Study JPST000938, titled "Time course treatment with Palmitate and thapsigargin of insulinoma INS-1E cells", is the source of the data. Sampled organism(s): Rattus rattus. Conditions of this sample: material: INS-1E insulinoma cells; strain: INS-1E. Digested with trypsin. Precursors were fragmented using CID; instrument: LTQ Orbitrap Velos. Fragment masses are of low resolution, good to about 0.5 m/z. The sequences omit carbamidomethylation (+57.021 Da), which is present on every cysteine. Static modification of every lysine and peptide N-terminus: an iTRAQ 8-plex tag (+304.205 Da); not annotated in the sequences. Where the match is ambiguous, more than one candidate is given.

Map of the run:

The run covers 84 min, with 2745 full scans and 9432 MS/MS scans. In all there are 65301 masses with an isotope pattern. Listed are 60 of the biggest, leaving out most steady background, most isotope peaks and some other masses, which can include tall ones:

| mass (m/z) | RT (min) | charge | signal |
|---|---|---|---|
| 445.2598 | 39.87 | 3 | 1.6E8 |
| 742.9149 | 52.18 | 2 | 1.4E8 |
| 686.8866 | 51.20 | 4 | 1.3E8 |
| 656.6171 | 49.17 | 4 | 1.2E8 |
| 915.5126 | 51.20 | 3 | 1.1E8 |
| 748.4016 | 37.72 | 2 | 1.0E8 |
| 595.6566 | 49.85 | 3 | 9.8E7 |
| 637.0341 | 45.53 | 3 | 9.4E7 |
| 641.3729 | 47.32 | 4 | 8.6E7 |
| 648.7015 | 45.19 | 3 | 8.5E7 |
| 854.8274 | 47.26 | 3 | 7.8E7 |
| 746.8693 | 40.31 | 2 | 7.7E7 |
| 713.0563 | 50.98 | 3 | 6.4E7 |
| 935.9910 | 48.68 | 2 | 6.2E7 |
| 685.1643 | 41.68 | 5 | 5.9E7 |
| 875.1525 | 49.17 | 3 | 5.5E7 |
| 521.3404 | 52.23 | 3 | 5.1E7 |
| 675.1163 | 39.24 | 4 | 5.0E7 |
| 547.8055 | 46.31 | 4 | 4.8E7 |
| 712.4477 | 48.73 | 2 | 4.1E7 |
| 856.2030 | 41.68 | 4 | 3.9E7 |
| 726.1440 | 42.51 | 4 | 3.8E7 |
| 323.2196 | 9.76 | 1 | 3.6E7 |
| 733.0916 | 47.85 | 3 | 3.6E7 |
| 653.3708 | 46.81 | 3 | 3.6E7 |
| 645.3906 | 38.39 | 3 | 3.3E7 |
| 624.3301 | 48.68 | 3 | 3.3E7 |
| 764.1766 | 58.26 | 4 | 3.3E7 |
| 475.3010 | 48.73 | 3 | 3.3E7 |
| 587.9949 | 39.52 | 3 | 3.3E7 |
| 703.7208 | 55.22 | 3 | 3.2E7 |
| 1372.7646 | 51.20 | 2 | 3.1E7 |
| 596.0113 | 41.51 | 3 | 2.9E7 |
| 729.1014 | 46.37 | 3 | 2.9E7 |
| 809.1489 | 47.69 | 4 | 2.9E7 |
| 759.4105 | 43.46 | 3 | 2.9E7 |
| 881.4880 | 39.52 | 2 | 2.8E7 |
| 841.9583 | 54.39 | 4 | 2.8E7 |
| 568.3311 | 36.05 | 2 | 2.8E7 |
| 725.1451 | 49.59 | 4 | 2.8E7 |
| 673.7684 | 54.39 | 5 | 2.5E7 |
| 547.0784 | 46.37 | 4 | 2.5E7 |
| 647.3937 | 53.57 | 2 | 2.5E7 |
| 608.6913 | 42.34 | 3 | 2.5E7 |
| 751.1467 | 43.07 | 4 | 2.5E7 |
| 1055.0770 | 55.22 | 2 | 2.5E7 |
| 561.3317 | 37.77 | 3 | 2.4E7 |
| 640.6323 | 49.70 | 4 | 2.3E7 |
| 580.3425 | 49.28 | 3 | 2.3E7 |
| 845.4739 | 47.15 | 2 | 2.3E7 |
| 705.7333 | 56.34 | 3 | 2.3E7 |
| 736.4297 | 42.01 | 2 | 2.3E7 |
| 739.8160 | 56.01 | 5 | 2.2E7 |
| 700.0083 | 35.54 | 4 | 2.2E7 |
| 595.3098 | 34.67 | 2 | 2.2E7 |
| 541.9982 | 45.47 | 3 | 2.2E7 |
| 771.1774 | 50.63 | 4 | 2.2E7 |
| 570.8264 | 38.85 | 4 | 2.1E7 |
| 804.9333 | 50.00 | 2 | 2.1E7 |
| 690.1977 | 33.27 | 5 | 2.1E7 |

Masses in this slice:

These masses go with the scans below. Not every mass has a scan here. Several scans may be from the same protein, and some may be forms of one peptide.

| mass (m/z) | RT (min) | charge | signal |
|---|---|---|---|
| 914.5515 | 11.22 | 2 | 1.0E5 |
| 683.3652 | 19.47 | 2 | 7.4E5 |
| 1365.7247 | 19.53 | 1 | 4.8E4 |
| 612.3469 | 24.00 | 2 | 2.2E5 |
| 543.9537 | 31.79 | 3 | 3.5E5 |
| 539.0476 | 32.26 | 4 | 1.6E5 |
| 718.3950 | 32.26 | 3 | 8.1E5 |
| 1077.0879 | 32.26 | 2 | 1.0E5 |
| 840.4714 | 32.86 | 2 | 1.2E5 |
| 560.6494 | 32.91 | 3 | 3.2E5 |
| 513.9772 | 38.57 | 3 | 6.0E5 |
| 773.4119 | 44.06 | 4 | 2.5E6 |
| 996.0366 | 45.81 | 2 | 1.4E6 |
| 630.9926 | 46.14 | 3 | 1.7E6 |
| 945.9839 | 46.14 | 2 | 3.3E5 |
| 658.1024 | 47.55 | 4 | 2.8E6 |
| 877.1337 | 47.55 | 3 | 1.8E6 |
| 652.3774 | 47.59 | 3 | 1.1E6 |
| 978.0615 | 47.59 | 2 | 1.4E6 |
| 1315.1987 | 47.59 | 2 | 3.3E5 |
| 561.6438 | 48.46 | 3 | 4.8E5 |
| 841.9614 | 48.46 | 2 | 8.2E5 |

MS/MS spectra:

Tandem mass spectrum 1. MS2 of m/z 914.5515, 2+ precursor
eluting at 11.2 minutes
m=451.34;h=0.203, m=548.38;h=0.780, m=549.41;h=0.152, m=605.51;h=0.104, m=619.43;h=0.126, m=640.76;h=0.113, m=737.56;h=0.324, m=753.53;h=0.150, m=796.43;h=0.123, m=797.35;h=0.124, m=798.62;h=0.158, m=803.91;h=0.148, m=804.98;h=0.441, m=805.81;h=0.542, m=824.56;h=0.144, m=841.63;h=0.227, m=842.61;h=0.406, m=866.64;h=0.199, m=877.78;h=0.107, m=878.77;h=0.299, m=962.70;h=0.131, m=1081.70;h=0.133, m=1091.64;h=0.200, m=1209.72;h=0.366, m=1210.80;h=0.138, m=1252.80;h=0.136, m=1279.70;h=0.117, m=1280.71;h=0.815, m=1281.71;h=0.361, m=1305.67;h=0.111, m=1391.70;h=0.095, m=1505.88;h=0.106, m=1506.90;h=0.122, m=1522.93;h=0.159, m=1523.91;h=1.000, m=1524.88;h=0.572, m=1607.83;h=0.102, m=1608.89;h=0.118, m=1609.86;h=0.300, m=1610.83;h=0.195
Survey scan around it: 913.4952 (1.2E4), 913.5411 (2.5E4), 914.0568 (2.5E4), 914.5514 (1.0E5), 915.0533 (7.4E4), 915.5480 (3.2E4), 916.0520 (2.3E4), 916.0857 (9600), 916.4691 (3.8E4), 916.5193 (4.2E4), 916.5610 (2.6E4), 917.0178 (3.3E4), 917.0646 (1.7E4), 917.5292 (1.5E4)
Match: KETNQAPK
Confidence in the match: 0.99
Other candidates: none
Protein: Leucine-rich repeat-containing protein 59 (Lrrc59, Q5RJR8, Rattus norvegicus)
Ions assigned: 1280.71 is b6; 548.38 is y2; 1209.72 is b5; 1281.71 is b6 isotope; 737.56 is b1; 451.34 is y1; 1091.64 is y7; 866.64 is b2; 549.41 is y2 isotope; 1210.80 is b5 isotope; 1252.80 is a6; 1081.70 is b4; 962.70 is y6; 619.43 is y3; 605.51 is b5(2+)

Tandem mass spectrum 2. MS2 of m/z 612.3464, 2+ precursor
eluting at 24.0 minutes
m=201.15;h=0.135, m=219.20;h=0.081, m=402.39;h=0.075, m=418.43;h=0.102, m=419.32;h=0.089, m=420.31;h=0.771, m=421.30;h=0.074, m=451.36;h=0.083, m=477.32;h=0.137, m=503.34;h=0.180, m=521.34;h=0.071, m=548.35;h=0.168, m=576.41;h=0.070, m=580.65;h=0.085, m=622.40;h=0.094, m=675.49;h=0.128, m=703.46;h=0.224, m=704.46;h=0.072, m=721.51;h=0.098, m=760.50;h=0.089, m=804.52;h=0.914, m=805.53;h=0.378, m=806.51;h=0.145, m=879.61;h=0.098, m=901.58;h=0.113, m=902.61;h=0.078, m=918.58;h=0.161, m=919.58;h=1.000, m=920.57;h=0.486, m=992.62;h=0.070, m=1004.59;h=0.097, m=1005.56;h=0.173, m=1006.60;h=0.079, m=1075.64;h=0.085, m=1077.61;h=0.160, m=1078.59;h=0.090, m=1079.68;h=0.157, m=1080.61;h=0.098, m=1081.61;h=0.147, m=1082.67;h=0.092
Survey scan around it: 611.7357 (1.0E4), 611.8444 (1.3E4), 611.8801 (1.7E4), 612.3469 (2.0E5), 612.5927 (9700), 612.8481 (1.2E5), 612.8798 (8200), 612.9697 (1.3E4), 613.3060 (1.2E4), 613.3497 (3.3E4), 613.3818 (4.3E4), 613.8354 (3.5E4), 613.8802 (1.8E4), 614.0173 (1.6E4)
Match: DTTVTGLGR
Confidence in the match: 0.99
Other candidates: none
Protein: Trifunctional enzyme subunit alpha, mitochondrial (Hadha, Q64428, Rattus norvegicus)
Ions assigned: 804.52 is y8; 420.31 is b1; 805.53 is y8 isotope; 703.46 is y7 or b4-18; 503.34 is y5 or b2-18; 879.61 is b6; 721.51 is b4; 622.40 is b3; 402.39 is y4; 421.30 is b1 isotope; 521.34 is b2; 992.62 is b7

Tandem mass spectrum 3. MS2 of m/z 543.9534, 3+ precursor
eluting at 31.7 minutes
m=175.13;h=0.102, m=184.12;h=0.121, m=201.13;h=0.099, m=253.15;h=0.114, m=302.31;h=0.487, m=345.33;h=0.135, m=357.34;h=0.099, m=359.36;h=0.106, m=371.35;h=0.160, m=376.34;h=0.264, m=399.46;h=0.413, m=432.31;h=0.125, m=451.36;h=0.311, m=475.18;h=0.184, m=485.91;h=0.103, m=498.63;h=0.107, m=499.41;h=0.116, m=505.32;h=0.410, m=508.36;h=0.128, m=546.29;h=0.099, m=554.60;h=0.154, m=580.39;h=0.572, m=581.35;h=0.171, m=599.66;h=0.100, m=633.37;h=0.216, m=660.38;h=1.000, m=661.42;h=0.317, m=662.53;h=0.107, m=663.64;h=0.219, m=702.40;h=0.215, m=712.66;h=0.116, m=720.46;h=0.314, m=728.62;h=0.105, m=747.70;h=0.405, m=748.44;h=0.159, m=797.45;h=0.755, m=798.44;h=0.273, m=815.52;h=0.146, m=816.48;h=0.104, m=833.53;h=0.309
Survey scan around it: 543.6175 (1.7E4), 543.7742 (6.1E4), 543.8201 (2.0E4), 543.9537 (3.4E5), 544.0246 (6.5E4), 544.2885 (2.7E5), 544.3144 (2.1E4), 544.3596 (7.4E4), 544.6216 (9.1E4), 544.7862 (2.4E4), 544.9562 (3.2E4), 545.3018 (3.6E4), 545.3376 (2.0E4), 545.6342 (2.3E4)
Match: AEQSLHDLQER
Confidence in the match: 0.99
Other candidates: none
Protein: Stromal interaction molecule 1 (Stim1, P84903, Rattus norvegicus)
Ions assigned: 660.38 is y5; 797.45 is y6; 399.46 is y6(2+); 505.32 is b2; 661.42 is y5 isotope; 720.46 is b4; 833.53 is b5; 798.44 is y6 isotope; 376.34 is b1; 633.37 is b3; 702.40 is b4-18; 815.52 is b5-18; 432.31 is y3; 499.41 is y8(2+); 728.62 is b10(2+); 485.91 is b6(2+); 175.13 is y1

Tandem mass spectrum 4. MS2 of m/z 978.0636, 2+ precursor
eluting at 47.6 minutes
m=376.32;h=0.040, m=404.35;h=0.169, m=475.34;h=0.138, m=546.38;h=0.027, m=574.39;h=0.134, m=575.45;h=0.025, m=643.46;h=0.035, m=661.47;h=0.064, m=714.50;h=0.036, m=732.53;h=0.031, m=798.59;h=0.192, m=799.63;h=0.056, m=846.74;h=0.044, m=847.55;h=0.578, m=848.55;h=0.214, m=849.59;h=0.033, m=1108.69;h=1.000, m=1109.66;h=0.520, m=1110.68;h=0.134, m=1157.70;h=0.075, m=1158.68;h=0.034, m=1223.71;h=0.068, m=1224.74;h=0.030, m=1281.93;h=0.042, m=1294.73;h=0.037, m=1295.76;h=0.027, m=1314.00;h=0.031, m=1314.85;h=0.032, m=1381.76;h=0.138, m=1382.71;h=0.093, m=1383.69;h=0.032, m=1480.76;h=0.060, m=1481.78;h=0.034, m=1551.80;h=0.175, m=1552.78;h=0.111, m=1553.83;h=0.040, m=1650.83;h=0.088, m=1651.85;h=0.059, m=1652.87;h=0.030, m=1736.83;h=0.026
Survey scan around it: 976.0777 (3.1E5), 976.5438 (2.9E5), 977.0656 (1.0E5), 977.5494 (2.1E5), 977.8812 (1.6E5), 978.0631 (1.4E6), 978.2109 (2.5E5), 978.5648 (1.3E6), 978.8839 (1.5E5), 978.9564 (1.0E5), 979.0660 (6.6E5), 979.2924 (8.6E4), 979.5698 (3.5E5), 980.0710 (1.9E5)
Match: VAVSADPNVPNVIVTR
Confidence in the match: 0.90
Other candidates: none
Protein: Rho GDP-dissociation inhibitor 1 (Arhgdia, Q5XI73, Rattus norvegicus)
Ions assigned: 1108.69 is y10; 847.55 is b6; 1109.66 is y10 isotope; 848.55 is b6 isotope; 798.59 is y7; 1551.80 is y15; 404.35 is b1; 475.34 is b2; 1381.76 is y13; 574.39 is b3; 1552.78 is y15 isotope; 1382.71 is y13 isotope; 1157.70 is b9; 1223.71 is y11; 661.47 is b4; 1480.76 is y14; 799.63 is y7 isotope; 376.32 is a1; 1294.73 is y12; 714.50 is b5-18; 643.46 is b4-18; 1481.78 is y14 isotope; 1158.68 is b9 isotope; 732.53 is b5; 1224.74 is y11 isotope; 1295.76 is y12 isotope; 546.38 is a3; 575.45 is b3 isotope

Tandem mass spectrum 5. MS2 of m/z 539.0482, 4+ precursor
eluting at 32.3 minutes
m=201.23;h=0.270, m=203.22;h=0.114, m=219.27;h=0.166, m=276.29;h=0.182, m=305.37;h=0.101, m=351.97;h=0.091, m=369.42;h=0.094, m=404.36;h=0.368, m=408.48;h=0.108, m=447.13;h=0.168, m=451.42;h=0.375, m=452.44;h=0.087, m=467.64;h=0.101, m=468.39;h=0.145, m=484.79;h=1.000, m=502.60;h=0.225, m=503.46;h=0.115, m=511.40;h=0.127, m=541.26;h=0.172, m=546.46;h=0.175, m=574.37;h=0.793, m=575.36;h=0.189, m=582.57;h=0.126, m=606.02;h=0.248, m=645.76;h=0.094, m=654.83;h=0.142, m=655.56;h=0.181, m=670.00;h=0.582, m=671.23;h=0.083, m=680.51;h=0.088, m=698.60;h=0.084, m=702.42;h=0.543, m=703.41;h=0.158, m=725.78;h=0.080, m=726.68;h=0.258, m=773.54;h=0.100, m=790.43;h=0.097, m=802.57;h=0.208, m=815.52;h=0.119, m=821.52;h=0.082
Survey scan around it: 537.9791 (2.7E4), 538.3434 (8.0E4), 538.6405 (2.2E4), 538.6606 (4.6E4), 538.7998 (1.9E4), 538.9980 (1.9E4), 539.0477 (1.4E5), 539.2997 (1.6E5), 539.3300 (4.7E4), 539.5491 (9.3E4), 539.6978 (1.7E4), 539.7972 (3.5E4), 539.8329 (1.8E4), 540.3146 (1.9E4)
Match: TNEKEQLQGLNDR
Confidence in the match: 0.99
Other candidates: none
Protein: Alpha-internexin (Ina, P23565, Rattus norvegicus)
Ions assigned: 574.37 is y5; 670.00 is b6(2+); 702.42 is y6; 404.36 is y3; 726.68 is b7(2+); 606.02 is b5(2+); 575.36 is y5 isotope; 703.41 is y6 isotope; 815.52 is y7; 408.48 is y7(2+); 790.43 is b8(2+); 351.97 is y6(2+)

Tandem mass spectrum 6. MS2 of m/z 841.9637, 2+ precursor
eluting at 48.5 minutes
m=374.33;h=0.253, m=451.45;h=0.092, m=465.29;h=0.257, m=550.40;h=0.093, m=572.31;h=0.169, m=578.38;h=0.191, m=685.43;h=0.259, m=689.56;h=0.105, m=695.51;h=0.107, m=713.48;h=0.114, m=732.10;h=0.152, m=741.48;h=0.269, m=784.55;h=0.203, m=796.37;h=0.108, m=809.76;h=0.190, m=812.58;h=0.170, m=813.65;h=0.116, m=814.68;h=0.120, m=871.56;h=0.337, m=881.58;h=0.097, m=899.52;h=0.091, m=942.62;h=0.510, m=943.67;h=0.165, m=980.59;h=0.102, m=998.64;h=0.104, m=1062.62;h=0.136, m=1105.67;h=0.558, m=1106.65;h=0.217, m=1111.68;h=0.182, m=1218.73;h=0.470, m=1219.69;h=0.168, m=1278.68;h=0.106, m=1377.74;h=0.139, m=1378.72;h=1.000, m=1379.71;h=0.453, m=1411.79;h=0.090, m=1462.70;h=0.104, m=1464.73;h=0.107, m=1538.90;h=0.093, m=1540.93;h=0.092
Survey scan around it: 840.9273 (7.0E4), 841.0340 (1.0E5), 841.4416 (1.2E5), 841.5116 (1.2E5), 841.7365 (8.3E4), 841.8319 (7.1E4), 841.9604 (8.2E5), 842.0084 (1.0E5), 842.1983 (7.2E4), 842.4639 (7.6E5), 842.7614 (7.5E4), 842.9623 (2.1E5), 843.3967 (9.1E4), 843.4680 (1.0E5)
Match: CLYASVLTAQPR
Confidence in the match: 0.99
Other candidates: none
Protein: Elongation factor 2 (Eef2, P05197, Rattus norvegicus)
Ions assigned: 1105.67 is y10; 942.62 is y9; 1218.73 is y11; 871.56 is y8; 741.48 is b3; 685.43 is y6; 465.29 is b1; 1106.65 is y10 isotope; 784.55 is y7; 578.38 is b2; 1111.68 is b7; 812.58 is b4; 572.31 is y5; 1219.69 is y11 isotope; 943.67 is y9 isotope; 813.65 is b4 isotope; 713.48 is a3; 998.64 is b6; 980.59 is b6-18; 881.58 is b5-18; 550.40 is a2; 899.52 is b5; 1411.79 is b10

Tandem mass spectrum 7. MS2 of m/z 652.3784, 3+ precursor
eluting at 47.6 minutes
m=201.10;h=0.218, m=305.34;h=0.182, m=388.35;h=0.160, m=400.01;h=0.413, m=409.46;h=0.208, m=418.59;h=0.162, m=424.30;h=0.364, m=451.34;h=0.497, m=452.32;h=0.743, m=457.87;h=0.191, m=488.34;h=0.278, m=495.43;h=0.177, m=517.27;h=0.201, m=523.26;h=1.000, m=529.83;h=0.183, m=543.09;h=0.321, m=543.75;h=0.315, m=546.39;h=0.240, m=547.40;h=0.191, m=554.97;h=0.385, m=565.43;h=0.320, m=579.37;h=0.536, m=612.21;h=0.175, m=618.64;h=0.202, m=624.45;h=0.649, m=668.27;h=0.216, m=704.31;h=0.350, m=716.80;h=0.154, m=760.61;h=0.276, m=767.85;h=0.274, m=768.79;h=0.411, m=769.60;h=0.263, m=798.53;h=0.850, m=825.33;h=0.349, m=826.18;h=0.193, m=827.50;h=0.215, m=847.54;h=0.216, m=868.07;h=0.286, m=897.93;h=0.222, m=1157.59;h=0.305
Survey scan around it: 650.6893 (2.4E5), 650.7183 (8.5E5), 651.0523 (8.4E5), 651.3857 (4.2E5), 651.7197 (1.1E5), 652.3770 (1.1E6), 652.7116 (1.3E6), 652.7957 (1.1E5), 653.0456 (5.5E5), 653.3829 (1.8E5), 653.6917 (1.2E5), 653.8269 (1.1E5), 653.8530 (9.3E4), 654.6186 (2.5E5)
Same neutral mass as scan 4, at another charge and at about the same time. Recurring here: that scan's b6, b9 and y7.
Match: VAVSADPNVPNVIVTR
Confidence in the match: 0.90
Other candidates: none
Protein: Rho GDP-dissociation inhibitor 1 (Arhgdia, Q5XI73, Rattus norvegicus)
Ions assigned: 798.53 is y7; 579.37 is b9(2+); 400.01 is y7(2+); 554.97 is y10(2+); 1157.59 is b9; 488.34 is y4; 847.54 is b6; 529.83 is b8(2+); 612.21 is y11(2+)

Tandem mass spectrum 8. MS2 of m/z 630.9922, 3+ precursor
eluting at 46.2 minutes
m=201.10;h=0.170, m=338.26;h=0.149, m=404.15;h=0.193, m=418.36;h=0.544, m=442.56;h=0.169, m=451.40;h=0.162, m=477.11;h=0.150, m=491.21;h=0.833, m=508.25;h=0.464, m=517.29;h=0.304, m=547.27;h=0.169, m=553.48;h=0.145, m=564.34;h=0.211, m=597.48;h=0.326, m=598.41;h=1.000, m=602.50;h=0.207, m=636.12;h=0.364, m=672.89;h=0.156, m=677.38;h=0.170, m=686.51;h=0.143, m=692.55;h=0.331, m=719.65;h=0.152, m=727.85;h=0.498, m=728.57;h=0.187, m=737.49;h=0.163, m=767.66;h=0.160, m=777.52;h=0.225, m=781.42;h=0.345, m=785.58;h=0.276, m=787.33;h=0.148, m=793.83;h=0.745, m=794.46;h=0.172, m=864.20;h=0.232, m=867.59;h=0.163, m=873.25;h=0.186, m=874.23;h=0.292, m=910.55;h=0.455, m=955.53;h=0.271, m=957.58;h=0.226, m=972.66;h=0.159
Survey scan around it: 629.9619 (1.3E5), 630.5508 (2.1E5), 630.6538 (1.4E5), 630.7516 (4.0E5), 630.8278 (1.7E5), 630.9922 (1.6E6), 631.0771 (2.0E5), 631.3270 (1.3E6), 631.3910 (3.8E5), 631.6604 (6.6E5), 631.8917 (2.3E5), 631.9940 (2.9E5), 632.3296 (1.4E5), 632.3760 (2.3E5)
Match: LERYDECLAVYR
Confidence in the match: 0.99
Other candidates: none
Protein: Signal recognition particle subunit SRP72 (rCG_57035, A6JCW4, Rattus norvegicus)
Ions assigned: 491.21 is b5(2+) or y4-17; 418.36 is b1; 727.85 is b9(2+); 508.25 is y4; 910.55 is y7; 636.12 is b7(2+); 781.42 is y6; 692.55 is b8(2+); 777.52 is b10(2+); 737.49 is y11(2+); 672.89 is y10(2+); 338.26 is y2; 686.51 is b3-17

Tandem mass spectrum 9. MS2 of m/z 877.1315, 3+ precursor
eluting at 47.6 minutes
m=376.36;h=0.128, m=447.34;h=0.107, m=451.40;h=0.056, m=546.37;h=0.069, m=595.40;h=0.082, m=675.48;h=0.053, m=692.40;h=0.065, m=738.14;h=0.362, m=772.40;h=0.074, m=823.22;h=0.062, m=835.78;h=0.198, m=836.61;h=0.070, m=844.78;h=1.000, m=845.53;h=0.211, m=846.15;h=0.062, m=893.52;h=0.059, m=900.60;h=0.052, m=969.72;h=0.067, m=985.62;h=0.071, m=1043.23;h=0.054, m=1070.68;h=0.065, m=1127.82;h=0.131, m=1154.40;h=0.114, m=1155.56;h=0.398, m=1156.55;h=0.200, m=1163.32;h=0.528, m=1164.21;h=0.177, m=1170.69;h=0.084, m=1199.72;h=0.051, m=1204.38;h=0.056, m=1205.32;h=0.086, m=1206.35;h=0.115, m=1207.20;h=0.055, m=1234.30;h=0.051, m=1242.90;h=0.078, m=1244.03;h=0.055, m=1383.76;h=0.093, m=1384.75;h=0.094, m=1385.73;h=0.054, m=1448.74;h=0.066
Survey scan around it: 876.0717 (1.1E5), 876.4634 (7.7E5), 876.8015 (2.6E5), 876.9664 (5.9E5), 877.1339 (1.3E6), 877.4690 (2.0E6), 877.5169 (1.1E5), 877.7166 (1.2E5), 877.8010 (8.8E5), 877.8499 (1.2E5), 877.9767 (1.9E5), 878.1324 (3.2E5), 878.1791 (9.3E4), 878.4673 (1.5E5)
Match: AAVEW[+31.9898]FDGKDFQGSK
Confidence in the match: 0.90
Other candidates: none
Protein: EWS RNA-binding protein 1 (Ewsr1, A0A140UHY3, Rattus norvegicus)
Ions assigned: 1155.56 is b7; 738.14 is y8(2+); 1156.55 is b7 isotope; 1127.82 is y14(2+); 376.36 is b1; 447.34 is b2; 595.40 is y3; 985.62 is y6; 546.37 is b3; 823.22 is b9(2+); 893.52 is b5; 451.40 is y1; 675.48 is b4

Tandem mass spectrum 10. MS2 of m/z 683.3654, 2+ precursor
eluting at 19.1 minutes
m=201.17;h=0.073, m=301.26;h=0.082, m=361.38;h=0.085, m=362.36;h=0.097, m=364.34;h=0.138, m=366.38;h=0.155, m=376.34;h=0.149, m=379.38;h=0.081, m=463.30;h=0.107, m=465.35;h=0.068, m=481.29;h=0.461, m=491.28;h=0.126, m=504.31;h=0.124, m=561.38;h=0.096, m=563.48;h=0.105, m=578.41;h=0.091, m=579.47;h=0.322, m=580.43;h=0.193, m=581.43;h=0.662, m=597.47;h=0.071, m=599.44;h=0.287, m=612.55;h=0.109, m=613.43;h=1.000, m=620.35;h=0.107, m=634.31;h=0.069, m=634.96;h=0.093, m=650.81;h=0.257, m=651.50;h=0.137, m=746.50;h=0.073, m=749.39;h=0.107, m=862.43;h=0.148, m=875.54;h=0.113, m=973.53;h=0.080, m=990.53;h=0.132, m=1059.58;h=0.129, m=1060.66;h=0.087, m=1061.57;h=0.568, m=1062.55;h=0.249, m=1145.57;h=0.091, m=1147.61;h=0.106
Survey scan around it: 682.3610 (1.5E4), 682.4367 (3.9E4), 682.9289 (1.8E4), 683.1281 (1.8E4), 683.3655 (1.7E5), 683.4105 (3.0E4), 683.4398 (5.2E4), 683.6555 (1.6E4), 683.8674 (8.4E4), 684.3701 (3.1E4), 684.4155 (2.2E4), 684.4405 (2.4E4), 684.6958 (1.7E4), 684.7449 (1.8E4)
Match: AQLEEASSAR
Confidence in the match: 0.99
Other candidates: none
Protein: Alpha-internexin (Ina, P23565, Rattus norvegicus)
Ions assigned: 599.44 is b3-18; 366.38 is y7-18(2+); 376.34 is b1; 862.43 is y8; 990.53 is y9; 491.28 is y5; 504.31 is b2; 875.54 is b5; 620.35 is y6; 749.39 is y7; 973.53 is y9-17; 746.50 is b4

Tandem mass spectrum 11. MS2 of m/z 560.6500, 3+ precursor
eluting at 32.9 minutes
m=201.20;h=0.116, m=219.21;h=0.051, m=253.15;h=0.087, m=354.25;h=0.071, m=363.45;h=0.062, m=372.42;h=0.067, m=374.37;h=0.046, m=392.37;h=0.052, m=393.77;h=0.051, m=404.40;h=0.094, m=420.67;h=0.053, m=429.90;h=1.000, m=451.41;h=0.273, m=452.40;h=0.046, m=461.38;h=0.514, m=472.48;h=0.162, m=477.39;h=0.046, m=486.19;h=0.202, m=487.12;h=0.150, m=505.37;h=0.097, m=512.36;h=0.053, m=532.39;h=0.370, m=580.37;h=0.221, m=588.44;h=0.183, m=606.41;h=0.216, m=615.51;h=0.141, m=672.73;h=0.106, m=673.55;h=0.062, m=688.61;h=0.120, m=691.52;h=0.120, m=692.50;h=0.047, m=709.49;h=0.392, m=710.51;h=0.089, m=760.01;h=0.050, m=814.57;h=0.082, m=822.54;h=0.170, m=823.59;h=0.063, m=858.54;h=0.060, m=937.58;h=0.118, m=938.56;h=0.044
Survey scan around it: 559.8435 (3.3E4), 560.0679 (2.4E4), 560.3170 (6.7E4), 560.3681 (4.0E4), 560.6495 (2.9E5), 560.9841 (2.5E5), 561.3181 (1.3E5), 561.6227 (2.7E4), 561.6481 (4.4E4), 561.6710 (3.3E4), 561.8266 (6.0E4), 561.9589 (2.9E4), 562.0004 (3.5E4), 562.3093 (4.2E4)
Match: SITHDIEEK
Confidence in the match: 0.99
Other candidates: none
Protein: Septin-9 (Septin9, Q9QZR6, Rattus norvegicus)
Ions assigned: 429.90 is b5(2+); 709.49 is y3; 451.41 is y1; 580.37 is y2; 606.41 is b3; 486.19 is b6(2+); 588.44 is b3-18 or y7(2+); 822.54 is y4; 615.51 is b8(2+); 691.52 is y3-18; 937.58 is y5; 505.37 is b2; 710.51 is y3 isotope; 372.42 is b4(2+); 823.59 is y4 isotope; 363.45 is b4-18(2+); 858.54 is b5; 392.37 is b1; 452.40 is y1 isotope; 938.56 is y5 isotope

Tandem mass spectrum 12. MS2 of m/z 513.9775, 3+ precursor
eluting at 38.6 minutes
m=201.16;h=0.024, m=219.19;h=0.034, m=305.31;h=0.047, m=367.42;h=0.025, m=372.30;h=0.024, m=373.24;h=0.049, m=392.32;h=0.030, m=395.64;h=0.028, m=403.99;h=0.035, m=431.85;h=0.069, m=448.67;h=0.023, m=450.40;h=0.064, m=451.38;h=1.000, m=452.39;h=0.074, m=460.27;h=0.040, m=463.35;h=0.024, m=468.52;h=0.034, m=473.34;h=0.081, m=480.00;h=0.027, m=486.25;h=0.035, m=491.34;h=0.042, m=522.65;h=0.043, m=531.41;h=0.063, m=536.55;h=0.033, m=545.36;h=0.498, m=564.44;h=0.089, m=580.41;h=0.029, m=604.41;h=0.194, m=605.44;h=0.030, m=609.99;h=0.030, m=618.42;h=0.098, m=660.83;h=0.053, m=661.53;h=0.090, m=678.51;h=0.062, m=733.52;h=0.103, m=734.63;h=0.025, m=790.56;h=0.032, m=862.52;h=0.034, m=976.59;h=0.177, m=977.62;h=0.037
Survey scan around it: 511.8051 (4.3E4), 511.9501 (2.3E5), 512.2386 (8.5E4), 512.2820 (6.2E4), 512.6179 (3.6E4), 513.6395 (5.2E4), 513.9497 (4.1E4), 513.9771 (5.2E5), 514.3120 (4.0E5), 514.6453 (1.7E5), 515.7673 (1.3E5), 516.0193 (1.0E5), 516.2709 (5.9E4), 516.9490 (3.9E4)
Match: no reliable match

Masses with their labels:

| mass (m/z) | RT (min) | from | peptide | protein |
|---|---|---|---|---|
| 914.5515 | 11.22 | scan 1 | KETNQAPK | Lrrc59 |
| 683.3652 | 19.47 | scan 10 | AQLEEASSAR | Ina |
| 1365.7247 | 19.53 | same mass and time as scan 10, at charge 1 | AQLEEASSAR | Ina |
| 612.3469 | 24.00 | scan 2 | DTTVTGLGR | Hadha |
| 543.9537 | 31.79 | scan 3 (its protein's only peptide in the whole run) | AEQSLHDLQER | Stim1 (rests on one peptide) |
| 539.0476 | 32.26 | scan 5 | TNEKEQLQGLNDR | Ina |
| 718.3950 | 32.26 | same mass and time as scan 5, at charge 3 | TNEKEQLQGLNDR | Ina |
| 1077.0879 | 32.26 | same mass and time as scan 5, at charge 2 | TNEKEQLQGLNDR | Ina |
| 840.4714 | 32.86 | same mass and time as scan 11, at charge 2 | SITHDIEEK | Septin9 |
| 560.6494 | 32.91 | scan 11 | SITHDIEEK | Septin9 |
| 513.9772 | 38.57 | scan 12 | no label | - |
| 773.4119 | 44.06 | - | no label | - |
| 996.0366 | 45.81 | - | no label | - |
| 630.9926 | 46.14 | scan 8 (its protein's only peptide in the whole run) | LERYDECLAVYR | Signal recognition particle subunit SRP72 (A6JCW4) (rests on one peptide) |
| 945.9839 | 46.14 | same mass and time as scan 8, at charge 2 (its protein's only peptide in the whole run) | LERYDECLAVYR | Signal recognition particle subunit SRP72 (A6JCW4) (rests on one peptide) |
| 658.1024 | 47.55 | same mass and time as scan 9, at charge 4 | AAVEW[+31.9898]FDGKDFQGSK | Ewsr1 |
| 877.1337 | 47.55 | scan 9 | AAVEW[+31.9898]FDGKDFQGSK | Ewsr1 |
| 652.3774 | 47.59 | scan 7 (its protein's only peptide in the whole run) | VAVSADPNVPNVIVTR | Arhgdia (rests on one peptide) |
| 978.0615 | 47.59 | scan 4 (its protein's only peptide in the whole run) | VAVSADPNVPNVIVTR | Arhgdia (rests on one peptide) |
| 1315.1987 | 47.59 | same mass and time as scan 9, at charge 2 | AAVEW[+31.9898]FDGKDFQGSK | Ewsr1 |
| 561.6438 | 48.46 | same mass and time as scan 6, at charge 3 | CLYASVLTAQPR | Eef2 |
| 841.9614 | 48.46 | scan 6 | CLYASVLTAQPR | Eef2 |

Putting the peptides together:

- Scans 5 and 10: 2 peptides of Alpha-internexin (Ina, P23565, Rattus norvegicus). These scans cover residues 92-104 and 152-161 of its 505 residues.